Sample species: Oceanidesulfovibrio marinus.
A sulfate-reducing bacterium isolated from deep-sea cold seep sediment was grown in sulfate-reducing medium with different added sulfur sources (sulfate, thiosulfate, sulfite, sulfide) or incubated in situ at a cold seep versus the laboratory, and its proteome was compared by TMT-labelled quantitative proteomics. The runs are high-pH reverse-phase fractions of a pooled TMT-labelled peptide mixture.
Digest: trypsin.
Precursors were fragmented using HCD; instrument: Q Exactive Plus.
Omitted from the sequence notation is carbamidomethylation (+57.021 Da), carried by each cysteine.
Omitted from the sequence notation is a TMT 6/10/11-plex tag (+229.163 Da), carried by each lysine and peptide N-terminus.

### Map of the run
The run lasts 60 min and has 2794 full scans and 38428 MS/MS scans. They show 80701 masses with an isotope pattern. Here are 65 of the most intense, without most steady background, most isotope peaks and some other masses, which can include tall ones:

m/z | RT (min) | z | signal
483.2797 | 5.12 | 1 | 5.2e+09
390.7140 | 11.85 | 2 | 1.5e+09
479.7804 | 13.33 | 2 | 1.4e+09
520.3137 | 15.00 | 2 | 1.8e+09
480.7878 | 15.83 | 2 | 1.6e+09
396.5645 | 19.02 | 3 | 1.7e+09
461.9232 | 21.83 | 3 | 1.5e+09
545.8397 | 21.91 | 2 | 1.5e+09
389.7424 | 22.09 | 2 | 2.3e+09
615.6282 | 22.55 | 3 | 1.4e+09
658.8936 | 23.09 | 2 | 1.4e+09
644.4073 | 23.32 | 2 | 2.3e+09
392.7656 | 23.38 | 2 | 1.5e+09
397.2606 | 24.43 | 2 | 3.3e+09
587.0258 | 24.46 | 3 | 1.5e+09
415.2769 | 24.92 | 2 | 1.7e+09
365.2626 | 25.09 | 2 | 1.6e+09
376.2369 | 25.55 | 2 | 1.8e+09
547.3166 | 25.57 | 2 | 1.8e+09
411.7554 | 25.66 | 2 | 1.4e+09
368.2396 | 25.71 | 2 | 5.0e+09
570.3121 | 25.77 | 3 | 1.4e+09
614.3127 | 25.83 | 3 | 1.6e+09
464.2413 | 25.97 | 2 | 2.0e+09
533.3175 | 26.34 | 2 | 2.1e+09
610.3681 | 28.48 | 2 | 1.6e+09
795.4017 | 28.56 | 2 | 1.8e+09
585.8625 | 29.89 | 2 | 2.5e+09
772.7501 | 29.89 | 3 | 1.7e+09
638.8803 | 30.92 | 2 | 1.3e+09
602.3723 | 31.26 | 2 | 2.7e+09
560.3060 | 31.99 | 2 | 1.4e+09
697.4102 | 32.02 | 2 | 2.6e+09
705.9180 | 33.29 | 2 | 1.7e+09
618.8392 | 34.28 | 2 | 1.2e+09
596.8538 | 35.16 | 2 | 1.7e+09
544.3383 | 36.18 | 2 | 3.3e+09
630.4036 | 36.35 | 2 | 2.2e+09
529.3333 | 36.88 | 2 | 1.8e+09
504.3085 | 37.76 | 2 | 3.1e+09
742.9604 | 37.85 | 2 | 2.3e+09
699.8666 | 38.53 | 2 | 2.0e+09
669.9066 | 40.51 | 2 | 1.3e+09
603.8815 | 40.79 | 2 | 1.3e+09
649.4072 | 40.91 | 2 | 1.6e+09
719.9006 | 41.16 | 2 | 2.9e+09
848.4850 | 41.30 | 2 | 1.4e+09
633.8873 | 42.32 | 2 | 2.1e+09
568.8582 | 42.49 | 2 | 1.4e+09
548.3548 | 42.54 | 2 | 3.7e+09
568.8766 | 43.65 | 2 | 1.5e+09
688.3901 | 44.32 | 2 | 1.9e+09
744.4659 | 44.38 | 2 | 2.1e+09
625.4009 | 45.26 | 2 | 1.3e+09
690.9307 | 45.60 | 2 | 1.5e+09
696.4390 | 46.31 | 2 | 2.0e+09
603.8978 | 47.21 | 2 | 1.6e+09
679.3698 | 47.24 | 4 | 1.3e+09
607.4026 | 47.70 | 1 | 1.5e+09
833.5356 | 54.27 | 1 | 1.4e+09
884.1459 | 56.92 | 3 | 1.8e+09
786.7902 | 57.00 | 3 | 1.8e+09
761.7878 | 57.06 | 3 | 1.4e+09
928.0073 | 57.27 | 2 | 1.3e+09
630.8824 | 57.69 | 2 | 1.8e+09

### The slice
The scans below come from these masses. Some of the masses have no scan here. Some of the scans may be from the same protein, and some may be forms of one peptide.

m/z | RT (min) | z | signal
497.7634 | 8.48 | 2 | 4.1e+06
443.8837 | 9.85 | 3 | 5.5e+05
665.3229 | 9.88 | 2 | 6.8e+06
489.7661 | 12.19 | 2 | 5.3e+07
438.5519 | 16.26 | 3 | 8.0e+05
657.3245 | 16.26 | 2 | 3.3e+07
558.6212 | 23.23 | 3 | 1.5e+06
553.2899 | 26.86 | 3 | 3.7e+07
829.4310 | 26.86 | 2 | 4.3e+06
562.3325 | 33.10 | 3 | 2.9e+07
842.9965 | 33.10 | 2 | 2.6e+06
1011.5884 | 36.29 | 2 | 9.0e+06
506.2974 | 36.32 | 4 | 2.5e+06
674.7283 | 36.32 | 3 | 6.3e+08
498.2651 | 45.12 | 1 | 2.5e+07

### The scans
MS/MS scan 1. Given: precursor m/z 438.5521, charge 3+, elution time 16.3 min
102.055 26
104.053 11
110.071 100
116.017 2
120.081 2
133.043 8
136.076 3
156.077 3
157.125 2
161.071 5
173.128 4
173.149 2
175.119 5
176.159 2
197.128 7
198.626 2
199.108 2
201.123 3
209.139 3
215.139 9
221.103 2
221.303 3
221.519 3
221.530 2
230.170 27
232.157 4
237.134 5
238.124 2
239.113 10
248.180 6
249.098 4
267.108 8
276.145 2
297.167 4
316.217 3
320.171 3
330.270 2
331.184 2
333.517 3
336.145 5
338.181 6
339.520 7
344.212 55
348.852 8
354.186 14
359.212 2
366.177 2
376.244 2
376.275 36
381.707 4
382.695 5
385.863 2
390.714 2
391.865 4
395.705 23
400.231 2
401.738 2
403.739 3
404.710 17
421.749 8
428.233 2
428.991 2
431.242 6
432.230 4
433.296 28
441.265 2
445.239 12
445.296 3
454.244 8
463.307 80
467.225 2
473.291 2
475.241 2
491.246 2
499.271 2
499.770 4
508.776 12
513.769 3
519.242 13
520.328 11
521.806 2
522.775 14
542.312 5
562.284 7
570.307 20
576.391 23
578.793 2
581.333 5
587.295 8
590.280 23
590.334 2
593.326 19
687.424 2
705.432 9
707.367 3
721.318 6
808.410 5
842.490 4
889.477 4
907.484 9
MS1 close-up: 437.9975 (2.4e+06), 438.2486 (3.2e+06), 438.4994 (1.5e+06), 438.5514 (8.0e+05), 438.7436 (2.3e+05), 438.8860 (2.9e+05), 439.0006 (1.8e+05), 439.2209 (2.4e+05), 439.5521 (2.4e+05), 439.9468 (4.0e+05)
Proposed peptides:
1. ECAMCGK [almost certain]
Protein: Phosphomethylpyrimidine synthase (thiC, A0ABX6NIP5)
Identified fragments:
m/z 102.06: E immonium
m/z 104.05: M immonium
m/z 133.04: C(cam) immonium
m/z 230.17: cleaved tag
m/z 297.17: y3^2
m/z 359.21: b1
m/z 376.28: y1
m/z 433.30: y2
m/z 491.25: a2
m/z 519.24: b2
m/z 562.28: a3
m/z 590.28: b3
m/z 593.33: y3
m/z 721.32: b4
Probably co-isolated: NPEHTVHELSK (4+), giving b2 441.27, y2 463.31, b3 570.31, y3 576.39, y4 705.43, b4 707.37, b5 808.41, y5 842.49, b6 907.48

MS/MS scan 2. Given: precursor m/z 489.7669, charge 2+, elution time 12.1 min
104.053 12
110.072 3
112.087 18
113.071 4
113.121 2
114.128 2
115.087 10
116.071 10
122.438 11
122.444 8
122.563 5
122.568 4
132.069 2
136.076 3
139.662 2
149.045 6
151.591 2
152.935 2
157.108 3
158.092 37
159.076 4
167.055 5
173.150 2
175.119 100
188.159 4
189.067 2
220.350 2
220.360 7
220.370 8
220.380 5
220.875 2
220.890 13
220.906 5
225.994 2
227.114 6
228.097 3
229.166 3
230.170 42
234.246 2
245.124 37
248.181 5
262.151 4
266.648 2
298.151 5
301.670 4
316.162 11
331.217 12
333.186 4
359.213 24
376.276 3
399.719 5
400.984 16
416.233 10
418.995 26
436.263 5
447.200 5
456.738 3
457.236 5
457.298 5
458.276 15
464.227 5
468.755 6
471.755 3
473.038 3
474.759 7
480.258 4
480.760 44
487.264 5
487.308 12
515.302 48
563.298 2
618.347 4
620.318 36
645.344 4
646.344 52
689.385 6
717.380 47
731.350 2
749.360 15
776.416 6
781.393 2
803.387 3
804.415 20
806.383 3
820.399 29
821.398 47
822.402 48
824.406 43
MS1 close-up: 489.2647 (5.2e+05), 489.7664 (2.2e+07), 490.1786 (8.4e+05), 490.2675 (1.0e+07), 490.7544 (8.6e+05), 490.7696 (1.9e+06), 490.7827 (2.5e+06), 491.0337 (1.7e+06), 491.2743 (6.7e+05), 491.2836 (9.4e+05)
Proposed peptides:
1. EGVMASR [almost certain]
Protein: Phosphomethylpyrimidine synthase (thiC, A0ABX6NIP5)
Identified fragments:
m/z 104.05: M immonium
m/z 112.09: R-NH3 immonium
m/z 157.11: y1-H2O
m/z 158.09: y1-NH3
m/z 159.08: internal AS
m/z 175.12: y1
m/z 230.17: cleaved tag
m/z 245.12: y2-NH3
m/z 262.15: y2
m/z 316.16: y3-NH3
m/z 331.22: a1
m/z 333.19: y3
m/z 359.21: b1
m/z 416.23: b2
m/z 447.20: y4-NH3
m/z 464.23: y4
m/z 480.76: parent-H2O^2
m/z 487.31: a3
m/z 515.30: b3
m/z 563.30: y5
m/z 618.35: a4
m/z 620.32: y6
m/z 646.34: b4
m/z 689.39: a5
m/z 717.38: b5
m/z 776.42: a6
m/z 804.42: b6

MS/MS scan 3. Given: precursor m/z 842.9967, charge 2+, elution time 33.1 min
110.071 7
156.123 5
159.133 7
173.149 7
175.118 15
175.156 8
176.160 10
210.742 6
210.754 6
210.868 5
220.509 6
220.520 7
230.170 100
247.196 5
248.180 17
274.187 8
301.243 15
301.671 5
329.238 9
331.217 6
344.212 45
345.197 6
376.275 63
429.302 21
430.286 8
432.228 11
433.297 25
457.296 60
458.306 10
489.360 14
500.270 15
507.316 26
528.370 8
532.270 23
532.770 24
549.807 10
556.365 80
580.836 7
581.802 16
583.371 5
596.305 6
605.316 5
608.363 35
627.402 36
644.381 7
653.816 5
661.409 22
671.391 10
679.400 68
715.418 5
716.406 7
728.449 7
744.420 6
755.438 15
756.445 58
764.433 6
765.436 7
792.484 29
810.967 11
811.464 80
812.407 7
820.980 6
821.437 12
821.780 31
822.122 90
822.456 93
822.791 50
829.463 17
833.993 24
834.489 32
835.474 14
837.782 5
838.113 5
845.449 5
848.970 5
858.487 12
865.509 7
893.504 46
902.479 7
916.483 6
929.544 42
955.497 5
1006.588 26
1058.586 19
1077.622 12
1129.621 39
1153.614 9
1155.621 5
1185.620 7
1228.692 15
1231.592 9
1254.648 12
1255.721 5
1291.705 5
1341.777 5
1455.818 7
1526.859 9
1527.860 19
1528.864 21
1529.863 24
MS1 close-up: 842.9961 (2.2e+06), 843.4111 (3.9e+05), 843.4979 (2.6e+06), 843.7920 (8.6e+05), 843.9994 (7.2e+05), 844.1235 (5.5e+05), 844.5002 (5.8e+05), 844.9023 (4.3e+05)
Proposed peptides:
1. NLVAEHIATMK [almost certain]
Protein: Phosphomethylpyrimidine synthase (thiC, A0ABX6NIP5)
Identified fragments:
m/z 110.07: H immonium
m/z 230.17: cleaved tag
m/z 344.21: b1
m/z 376.28: y1
m/z 429.30: a2
m/z 457.30: b2
m/z 507.32: y2
m/z 528.37: a3
m/z 556.37: b3
m/z 580.84: b9-H2O^2
m/z 608.36: y3
m/z 627.40: b4
m/z 671.39: y10^2
m/z 679.40: y4
m/z 728.45: a5
m/z 756.45: b5
m/z 792.48: y5
m/z 833.99: parent-H2O^2
m/z 834.49: parent-H2O^2+i
m/z 865.51: a6
m/z 893.50: b6
m/z 929.54: y6
m/z 1006.59: b7
m/z 1058.59: y7
m/z 1077.62: b8
m/z 1129.62: y8
m/z 1228.69: y9
m/z 1291.71: b10-H2O
m/z 1341.78: y10

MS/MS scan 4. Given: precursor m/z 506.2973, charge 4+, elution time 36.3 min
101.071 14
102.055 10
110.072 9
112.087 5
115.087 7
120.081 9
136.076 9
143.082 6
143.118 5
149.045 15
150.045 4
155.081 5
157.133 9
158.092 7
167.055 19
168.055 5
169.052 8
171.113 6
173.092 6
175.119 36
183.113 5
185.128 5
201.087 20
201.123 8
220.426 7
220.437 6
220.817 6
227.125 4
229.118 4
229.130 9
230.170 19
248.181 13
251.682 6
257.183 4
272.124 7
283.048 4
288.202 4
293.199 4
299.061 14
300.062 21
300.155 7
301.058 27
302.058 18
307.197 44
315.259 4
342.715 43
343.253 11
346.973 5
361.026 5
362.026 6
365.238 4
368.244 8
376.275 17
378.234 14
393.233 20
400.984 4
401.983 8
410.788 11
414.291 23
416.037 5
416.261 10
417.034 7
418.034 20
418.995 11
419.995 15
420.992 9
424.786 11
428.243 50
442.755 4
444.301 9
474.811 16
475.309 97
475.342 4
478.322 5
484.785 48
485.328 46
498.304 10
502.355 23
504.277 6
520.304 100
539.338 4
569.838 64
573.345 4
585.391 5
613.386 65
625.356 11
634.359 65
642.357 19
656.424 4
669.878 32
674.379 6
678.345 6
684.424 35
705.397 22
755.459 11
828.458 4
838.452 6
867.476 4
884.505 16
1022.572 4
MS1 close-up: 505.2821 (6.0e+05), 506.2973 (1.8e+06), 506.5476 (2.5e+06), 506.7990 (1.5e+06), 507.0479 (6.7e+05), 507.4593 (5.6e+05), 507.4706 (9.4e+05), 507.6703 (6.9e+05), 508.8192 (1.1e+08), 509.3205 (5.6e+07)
Proposed peptides:
1. IAAQAAEVALGRPEAVAR [almost certain]
Protein: Phosphomethylpyrimidine synthase (thiC, A0ABX6NIP5)
Identified fragments:
m/z 101.07: Q immonium
m/z 102.06: E immonium
m/z 112.09: R-NH3 immonium
m/z 115.09: internal AA-CO
m/z 143.08: internal AA
m/z 143.12: internal VA-CO
m/z 157.13: internal AL-CO
m/z 158.09: y1-NH3
m/z 171.11: internal VA
m/z 173.09: internal AE-CO
m/z 175.12: y1
m/z 185.13: internal AL
m/z 201.09: internal AE
m/z 201.12: internal EV-CO
m/z 229.12: internal EV
m/z 229.13: y2-NH3
m/z 230.17: cleaved tag
m/z 272.12: internal AAE
m/z 300.16: internal AEV
m/z 315.26: a1
m/z 343.25: b1
m/z 414.29: b2
m/z 416.26: y4
m/z 428.24: y8^2
m/z 484.79: y9^2
m/z 485.33: b3
m/z 520.30: y10^2
m/z 569.84: y11^2
m/z 585.39: a4
m/z 613.39: b4
m/z 625.36: y12-H2O^2
m/z 634.36: y12^2
m/z 642.36: y6
m/z 656.42: a5
m/z 669.88: y13^2
m/z 684.42: b5
m/z 705.40: y14^2
m/z 755.46: b6
m/z 838.45: y8-NH3
m/z 867.48: b7-NH3
m/z 884.51: b7
m/z 1022.57: y10-NH3

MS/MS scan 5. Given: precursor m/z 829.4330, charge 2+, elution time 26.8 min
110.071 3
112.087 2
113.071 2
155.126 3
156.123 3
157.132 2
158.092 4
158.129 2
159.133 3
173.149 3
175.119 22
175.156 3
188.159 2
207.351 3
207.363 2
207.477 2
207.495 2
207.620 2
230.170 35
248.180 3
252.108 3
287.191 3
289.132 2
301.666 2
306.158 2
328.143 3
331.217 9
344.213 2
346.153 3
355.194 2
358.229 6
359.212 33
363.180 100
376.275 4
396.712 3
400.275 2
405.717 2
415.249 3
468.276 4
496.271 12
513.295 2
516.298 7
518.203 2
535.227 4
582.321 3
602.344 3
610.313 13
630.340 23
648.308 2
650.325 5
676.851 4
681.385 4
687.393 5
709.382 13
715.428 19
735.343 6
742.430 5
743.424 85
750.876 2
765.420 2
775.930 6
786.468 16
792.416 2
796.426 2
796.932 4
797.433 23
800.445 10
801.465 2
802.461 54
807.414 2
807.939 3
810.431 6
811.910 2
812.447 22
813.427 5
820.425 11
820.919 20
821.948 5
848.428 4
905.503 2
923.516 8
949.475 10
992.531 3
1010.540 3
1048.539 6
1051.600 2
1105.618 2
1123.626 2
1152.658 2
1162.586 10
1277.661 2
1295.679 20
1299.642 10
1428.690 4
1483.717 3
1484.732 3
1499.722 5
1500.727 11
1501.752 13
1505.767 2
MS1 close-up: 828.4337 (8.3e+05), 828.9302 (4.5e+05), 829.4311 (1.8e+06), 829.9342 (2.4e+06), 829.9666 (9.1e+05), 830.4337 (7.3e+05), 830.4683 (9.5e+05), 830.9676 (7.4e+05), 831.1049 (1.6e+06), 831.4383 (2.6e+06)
Proposed peptides:
1. EHNVTLSLGDGMR [almost certain]
Protein: Phosphomethylpyrimidine synthase (thiC, A0ABX6NIP5)
Identified fragments:
m/z 110.07: H immonium
m/z 112.09: R-NH3 immonium
m/z 158.09: y1-NH3
m/z 175.12: y1
m/z 230.17: cleaved tag
m/z 252.11: internal HN
m/z 289.13: y2-NH3
m/z 306.16: y2
m/z 331.22: a1
m/z 346.15: y3-NH3
m/z 359.21: b1
m/z 363.18: y3
m/z 468.28: a2
m/z 496.27: b2
m/z 518.20: y5-NH3
m/z 535.23: y5
m/z 582.32: a3
m/z 610.31: b3
m/z 648.31: y6
m/z 650.33: y12^2
m/z 676.85: b11^2
m/z 681.39: a4
m/z 709.38: b4
m/z 735.34: y7
m/z 792.42: b5-H2O
m/z 810.43: b5
m/z 820.43: parent-H2O^2
m/z 820.92: parent-NH3^2
m/z 848.43: y8
m/z 905.50: b6-H2O
m/z 923.52: b6
m/z 949.48: y9
m/z 992.53: b7-H2O
m/z 1010.54: b7
m/z 1048.54: y10
m/z 1105.62: b8-H2O
m/z 1123.63: b8
m/z 1162.59: y11
m/z 1277.66: b10-H2O
m/z 1295.68: b10
m/z 1299.64: y12

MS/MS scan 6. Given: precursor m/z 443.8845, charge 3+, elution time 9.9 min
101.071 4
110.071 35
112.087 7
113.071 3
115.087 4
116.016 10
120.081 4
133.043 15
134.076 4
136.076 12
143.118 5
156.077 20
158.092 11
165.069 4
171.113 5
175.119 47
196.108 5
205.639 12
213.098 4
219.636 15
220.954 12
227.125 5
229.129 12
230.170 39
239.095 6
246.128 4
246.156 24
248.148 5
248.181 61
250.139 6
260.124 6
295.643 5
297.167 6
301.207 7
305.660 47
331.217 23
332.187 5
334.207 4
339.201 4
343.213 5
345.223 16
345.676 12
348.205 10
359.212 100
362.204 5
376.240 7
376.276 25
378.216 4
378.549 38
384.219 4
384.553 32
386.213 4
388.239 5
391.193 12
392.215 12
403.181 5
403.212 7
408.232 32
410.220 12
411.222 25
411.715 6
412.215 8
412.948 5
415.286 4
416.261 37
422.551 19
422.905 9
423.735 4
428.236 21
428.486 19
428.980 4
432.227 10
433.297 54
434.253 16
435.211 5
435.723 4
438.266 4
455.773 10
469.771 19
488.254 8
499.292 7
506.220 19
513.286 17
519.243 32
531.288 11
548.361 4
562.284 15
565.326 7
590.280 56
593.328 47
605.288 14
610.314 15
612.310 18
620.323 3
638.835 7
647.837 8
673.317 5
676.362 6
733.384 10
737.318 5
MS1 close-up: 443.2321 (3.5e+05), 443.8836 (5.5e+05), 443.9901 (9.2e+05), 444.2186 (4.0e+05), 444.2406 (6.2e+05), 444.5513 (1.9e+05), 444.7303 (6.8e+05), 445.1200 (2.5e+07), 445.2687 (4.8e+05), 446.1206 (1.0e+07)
Compared with scan 1, this peptide measures about 16.00 Da heavier. The peaks in common include scan 1's b1, b2, b3, y1, y2, y3 and y3^2. Moved by the same mass: scan 1's b4 to 737.32.
Proposed peptides:
1. ECAM(ox)CGK [almost certain]
Protein: Phosphomethylpyrimidine synthase (thiC, A0ABX6NIP5)
Identified fragments:
m/z 133.04: C(cam) immonium
m/z 230.17: cleaved tag
m/z 297.17: y3^2
m/z 331.22: a1
m/z 359.21: b1
m/z 376.28: y1
m/z 415.29: y2-H2O
m/z 422.55: parent-CH4SO^3
m/z 433.30: y2
m/z 519.24: b2
m/z 562.28: a3
m/z 590.28: b3
m/z 593.33: y3
m/z 673.32: b4-CH4SO
m/z 676.36: y4-CH4SO
m/z 737.32: b4

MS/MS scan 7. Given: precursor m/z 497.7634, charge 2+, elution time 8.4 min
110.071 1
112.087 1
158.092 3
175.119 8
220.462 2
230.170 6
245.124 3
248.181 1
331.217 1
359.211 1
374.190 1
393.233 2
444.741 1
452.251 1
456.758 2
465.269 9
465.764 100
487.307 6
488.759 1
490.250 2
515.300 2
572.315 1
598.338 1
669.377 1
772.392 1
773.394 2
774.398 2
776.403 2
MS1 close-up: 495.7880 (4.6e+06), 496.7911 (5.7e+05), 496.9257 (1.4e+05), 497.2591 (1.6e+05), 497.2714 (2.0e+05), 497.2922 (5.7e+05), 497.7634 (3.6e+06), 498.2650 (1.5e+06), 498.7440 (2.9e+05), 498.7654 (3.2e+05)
Compared with scan 2, the neutral mass is about 15.99 Da heavier. Shared peaks include scan 2's b1, b3 and y1.
Proposed peptides:
1. EGVM(ox)ASR [highly likely]
Protein: Phosphomethylpyrimidine synthase (thiC, A0ABX6NIP5)
Identified fragments:
m/z 112.09: R-NH3 immonium
m/z 158.09: y1-NH3
m/z 175.12: y1
m/z 230.17: cleaved tag
m/z 245.12: y2-NH3
m/z 331.22: a1
m/z 359.21: b1
m/z 465.76: parent-CH4SO^2
m/z 487.31: a3
m/z 488.76: parent-H2O^2
m/z 515.30: b3
m/z 572.32: y6-CH4SO
m/z 598.34: b4-CH4SO
m/z 669.38: b5-CH4SO

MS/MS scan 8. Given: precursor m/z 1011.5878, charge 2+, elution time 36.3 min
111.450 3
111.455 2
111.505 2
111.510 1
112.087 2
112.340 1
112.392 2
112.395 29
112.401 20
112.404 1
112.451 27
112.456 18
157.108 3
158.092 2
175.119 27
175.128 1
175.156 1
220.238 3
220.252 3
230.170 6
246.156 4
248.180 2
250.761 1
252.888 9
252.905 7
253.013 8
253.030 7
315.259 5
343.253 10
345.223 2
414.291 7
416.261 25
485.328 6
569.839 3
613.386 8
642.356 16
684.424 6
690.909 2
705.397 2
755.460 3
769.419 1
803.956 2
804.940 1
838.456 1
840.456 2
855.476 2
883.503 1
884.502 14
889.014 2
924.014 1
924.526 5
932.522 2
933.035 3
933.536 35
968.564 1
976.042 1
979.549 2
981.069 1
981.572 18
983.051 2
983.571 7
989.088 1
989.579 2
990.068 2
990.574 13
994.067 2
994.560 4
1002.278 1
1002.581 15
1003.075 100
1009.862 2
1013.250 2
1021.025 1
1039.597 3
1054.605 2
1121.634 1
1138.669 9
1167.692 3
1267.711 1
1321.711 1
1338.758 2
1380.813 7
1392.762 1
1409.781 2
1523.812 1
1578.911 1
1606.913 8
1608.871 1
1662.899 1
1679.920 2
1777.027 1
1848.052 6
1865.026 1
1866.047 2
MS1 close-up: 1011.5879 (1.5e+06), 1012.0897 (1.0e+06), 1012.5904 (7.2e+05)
The same neutral mass as scan 4, in a different charge state and at about the same time. Shared peaks include scan 4's b5, b6, b7, y1, y4, y6, y11^2 and y14^2.
Proposed peptides:
1. IAAQAAEVALGRPEAVAR [almost certain]
Protein: Phosphomethylpyrimidine synthase (thiC, A0ABX6NIP5)
Identified fragments:
m/z 112.09: R-NH3 immonium
m/z 157.11: y1-H2O
m/z 158.09: y1-NH3
m/z 175.12: y1
m/z 230.17: cleaved tag
m/z 246.16: y2
m/z 315.26: a1
m/z 343.25: b1
m/z 345.22: y3
m/z 414.29: b2
m/z 416.26: y4
m/z 485.33: b3
m/z 569.84: y11^2
m/z 613.39: b4
m/z 642.36: y6
m/z 684.42: b5
m/z 690.91: b12^2
m/z 705.40: y14^2
m/z 755.46: b6
m/z 769.42: y15^2
m/z 803.96: b14^2
m/z 804.94: y16^2
m/z 838.46: y8-NH3
m/z 840.46: y17^2
m/z 855.48: y8
m/z 884.50: b7
m/z 889.01: b16^2
m/z 924.53: b17^2
m/z 968.56: y9
m/z 983.57: b8
m/z 1002.58: parent-H2O^2
m/z 1003.08: parent-NH3^2
m/z 1039.60: y10
m/z 1054.61: b9
m/z 1121.63: y11-NH3
m/z 1138.67: y11
m/z 1167.69: b10
m/z 1267.71: y12
m/z 1321.71: y13-NH3
m/z 1338.76: y13
m/z 1380.81: b12
m/z 1392.76: y14-NH3
m/z 1409.78: y14
m/z 1578.91: a14
m/z 1606.91: b14
m/z 1608.87: y16
m/z 1662.90: y17-NH3
m/z 1679.92: y17
m/z 1777.03: b16
m/z 1848.05: b17

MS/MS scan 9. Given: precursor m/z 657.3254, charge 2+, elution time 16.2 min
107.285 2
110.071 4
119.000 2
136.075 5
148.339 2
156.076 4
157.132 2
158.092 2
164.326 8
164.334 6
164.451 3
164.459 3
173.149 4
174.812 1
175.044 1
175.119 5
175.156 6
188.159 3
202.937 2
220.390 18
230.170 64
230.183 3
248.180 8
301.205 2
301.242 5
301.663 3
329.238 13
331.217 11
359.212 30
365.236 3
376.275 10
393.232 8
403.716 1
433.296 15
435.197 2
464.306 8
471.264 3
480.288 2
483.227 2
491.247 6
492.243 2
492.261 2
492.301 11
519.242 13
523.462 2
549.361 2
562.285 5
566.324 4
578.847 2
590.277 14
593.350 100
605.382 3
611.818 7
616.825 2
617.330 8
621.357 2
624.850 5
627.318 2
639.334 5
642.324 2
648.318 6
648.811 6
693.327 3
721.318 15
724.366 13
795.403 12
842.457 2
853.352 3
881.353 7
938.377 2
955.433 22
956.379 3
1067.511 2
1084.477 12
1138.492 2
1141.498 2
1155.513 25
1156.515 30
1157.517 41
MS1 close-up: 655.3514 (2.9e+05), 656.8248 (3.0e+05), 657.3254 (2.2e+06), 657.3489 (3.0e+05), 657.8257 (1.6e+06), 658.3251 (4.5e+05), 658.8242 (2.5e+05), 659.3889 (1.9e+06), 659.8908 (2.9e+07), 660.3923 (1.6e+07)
The same neutral mass as scan 1, at another charge and at about the same time. Shared peaks include scan 1's b1, b2, b3, b4, y1 and y2.
Proposed peptides:
1. ECAMCGK [almost certain]
Protein: Phosphomethylpyrimidine synthase (thiC, A0ABX6NIP5)
Identified fragments:
m/z 230.17: cleaved tag
m/z 331.22: a1
m/z 359.21: b1
m/z 376.28: y1
m/z 433.30: y2
m/z 491.25: a2
m/z 519.24: b2
m/z 562.29: a3
m/z 590.28: b3
m/z 648.32: parent-H2O^2
m/z 648.81: parent-NH3^2
m/z 693.33: a4
m/z 721.32: b4
m/z 724.37: y4
m/z 795.40: y5
m/z 853.35: a5
m/z 881.35: b5
m/z 938.38: b6
m/z 955.43: y6

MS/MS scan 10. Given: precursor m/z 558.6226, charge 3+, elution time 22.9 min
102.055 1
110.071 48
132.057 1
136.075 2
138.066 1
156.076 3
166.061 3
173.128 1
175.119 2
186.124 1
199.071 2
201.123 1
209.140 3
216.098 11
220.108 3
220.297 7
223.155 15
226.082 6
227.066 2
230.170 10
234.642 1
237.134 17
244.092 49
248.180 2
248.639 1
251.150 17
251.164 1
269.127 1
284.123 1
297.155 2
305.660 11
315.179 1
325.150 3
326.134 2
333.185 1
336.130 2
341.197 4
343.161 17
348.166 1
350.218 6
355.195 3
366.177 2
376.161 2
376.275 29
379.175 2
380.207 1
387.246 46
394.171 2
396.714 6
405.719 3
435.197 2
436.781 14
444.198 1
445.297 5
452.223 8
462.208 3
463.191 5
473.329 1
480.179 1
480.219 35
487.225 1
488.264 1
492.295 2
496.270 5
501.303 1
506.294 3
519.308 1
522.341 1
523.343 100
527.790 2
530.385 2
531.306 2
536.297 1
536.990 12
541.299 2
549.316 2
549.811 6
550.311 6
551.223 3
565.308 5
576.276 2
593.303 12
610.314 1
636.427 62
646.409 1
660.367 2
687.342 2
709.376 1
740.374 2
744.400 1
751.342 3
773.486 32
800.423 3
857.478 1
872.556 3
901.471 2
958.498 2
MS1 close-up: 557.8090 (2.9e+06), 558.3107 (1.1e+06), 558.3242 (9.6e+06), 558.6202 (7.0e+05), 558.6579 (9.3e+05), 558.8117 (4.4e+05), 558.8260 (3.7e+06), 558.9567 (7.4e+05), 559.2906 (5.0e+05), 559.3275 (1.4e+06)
Proposed peptides: unassigned

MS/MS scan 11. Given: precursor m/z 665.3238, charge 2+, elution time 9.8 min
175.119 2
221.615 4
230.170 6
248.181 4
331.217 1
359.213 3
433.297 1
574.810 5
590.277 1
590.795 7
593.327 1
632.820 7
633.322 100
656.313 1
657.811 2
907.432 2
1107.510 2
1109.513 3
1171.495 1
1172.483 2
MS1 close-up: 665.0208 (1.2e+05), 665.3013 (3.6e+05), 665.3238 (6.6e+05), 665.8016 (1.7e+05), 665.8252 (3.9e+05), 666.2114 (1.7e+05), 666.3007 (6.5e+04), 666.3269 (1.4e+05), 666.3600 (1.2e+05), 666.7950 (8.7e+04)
The same neutral mass as scan 6, at another charge and at about the same time. Shared peaks include that scan's b1, b3, y2 and y3.
Proposed peptides:
1. ECAM(ox)CGK [highly likely]
Protein: Phosphomethylpyrimidine synthase (thiC, A0ABX6NIP5)
Identified fragments:
m/z 230.17: cleaved tag
m/z 331.22: a1
m/z 359.21: b1
m/z 433.30: y2
m/z 590.28: b3
m/z 593.33: y3
m/z 633.32: parent-CH4SO^2
m/z 656.31: parent-H2O^2
m/z 907.43: y6-CH4SO

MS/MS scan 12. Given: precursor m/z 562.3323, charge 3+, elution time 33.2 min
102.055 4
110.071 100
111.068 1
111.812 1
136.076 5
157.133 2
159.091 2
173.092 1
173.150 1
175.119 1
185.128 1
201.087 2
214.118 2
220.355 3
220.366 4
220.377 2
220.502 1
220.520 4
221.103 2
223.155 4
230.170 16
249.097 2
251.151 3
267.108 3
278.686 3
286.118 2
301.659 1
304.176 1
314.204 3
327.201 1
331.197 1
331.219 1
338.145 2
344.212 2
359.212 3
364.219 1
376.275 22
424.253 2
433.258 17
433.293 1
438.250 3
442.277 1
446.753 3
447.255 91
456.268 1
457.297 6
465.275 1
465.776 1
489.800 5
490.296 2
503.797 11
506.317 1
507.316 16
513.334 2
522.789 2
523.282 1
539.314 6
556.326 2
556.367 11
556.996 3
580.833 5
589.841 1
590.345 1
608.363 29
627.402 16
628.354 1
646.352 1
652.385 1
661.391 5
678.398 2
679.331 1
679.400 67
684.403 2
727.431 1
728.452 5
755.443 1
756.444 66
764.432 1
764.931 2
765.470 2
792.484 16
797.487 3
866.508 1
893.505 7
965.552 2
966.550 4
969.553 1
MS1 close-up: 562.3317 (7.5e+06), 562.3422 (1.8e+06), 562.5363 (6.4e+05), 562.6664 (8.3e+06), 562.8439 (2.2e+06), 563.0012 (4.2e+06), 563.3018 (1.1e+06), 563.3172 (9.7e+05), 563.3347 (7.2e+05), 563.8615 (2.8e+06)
The same neutral mass as scan 3, at another charge and at about the same time. Shared peaks include that scan's b4, b5, b6, y1, y2, y3, y4 and y5.
Proposed peptides:
1. NLVAEHIATMK [almost certain]
Protein: Phosphomethylpyrimidine synthase (thiC, A0ABX6NIP5)
Identified fragments:
m/z 102.06: E immonium
m/z 110.07: H immonium
m/z 157.13: internal IA-CO
m/z 173.09: internal AT
m/z 185.13: internal IA
m/z 201.09: internal AE
m/z 223.16: internal HI-CO
m/z 230.17: cleaved tag
m/z 249.10: internal EH-H2O
m/z 251.15: internal HI
m/z 267.11: internal EH
m/z 331.20: y4-H2O^2
m/z 338.15: internal AEH
m/z 344.21: b1
m/z 376.28: y1
m/z 438.25: b6-H2O^2
m/z 447.26: b6^2
m/z 456.27: y6-H2O^2
m/z 457.30: b2
m/z 465.28: y6^2
m/z 465.78: y6^2+i
m/z 503.80: b7^2
m/z 507.32: y2
m/z 539.31: b8^2
m/z 556.33: parent-H2O^3
m/z 556.37: b3
m/z 580.83: b9-H2O^2
m/z 589.84: b9^2
m/z 590.35: b9^2+i
m/z 608.36: y3
m/z 627.40: b4
m/z 646.35: b10-H2O^2
m/z 661.39: y4-H2O
m/z 679.40: y4
m/z 728.45: a5
m/z 756.44: b5
m/z 792.48: y5
m/z 893.51: b6

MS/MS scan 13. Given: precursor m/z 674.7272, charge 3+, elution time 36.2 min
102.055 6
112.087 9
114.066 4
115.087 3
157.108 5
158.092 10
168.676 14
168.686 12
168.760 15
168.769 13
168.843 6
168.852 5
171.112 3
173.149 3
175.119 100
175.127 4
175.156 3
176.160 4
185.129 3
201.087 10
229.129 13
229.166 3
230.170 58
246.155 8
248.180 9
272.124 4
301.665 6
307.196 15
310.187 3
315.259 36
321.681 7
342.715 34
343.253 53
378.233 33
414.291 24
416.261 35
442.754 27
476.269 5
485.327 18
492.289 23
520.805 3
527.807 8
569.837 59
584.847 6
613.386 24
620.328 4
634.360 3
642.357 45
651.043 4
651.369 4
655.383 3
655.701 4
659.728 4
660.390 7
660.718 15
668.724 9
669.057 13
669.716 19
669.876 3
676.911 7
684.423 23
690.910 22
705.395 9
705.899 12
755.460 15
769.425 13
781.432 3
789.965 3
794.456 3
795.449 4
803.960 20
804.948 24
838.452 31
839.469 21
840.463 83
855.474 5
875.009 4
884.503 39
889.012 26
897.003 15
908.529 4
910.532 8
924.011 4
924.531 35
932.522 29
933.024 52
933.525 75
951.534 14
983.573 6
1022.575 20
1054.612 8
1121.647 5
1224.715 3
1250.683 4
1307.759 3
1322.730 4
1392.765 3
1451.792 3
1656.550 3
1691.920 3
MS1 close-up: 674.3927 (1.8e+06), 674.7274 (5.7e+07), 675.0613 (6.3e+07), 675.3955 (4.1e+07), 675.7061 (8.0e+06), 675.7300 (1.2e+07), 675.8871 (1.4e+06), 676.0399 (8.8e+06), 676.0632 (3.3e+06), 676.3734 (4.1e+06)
The same neutral mass as scan 4, in a different charge state and at about the same time. The peaks in common include that scan's b7, y1, y4, y6, y11^2, y12^2, y13^2 and y14^2.
Proposed peptides:
1. IAAQAAEVALGRPEAVAR [almost certain]
Protein: Phosphomethylpyrimidine synthase (thiC, A0ABX6NIP5)
Identified fragments:
m/z 102.06: E immonium
m/z 112.09: R-NH3 immonium
m/z 157.11: y1-H2O
m/z 158.09: y1-NH3
m/z 171.11: internal VA
m/z 175.12: y1
m/z 185.13: internal AL
m/z 201.09: internal AE
m/z 229.13: y2-NH3
m/z 230.17: cleaved tag
m/z 246.16: y2
m/z 272.12: internal AAE
m/z 315.26: a1
m/z 321.68: y6^2
m/z 343.25: b1
m/z 414.29: b2
m/z 416.26: y4
m/z 476.27: y9-NH3^2
m/z 485.33: b3
m/z 569.84: y11^2
m/z 613.39: b4
m/z 634.36: y12^2
m/z 642.36: y6
m/z 668.72: parent-H2O^3
m/z 669.06: parent-NH3^3
m/z 669.88: y13^2
m/z 684.42: b5
m/z 690.91: b12^2
m/z 705.40: y14^2
m/z 705.90: y14^2+i
m/z 755.46: b6
m/z 769.43: y15^2
m/z 781.43: y7-NH3
m/z 795.45: b14-NH3^2
m/z 803.96: b14^2
m/z 804.95: y16^2
m/z 838.45: y8-NH3
m/z 839.47: b15^2
m/z 840.46: y17^2
m/z 855.47: y8
m/z 884.50: b7
m/z 889.01: b16^2
m/z 924.53: b17^2
m/z 951.53: y9-NH3
m/z 983.57: b8
m/z 1022.58: y10-NH3
m/z 1054.61: b9
m/z 1121.65: y11-NH3
m/z 1224.72: b11
m/z 1250.68: y12-NH3
m/z 1392.77: y14-NH3

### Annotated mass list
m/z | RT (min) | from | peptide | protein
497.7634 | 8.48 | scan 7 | EGVM(ox)ASR | thiC
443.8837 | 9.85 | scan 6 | ECAM(ox)CGK | thiC
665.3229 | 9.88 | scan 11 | ECAM(ox)CGK | thiC
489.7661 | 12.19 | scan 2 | EGVMASR | thiC
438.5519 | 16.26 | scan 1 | ECAMCGK | thiC
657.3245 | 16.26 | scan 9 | ECAMCGK | thiC
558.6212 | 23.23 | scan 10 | unknown | -
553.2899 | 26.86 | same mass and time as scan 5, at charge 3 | EHNVTLSLGDGMR | thiC
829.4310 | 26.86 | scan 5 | EHNVTLSLGDGMR | thiC
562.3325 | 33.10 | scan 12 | NLVAEHIATMK | thiC
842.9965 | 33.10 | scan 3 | NLVAEHIATMK | thiC
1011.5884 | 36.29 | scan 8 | IAAQAAEVALGRPEAVAR | thiC
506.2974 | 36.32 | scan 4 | IAAQAAEVALGRPEAVAR | thiC
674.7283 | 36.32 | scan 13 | IAAQAAEVALGRPEAVAR | thiC
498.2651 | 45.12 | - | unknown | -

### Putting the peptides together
- Scans 1, 2, 3, 4, 5, 6, 7, 8, 9, 11, 12 and 13: 5 peptides of Phosphomethylpyrimidine synthase (thiC, A0ABX6NIP5). These scans cover residues 219-231, 275-285, 346-370 and 408-414 of its 425 residues.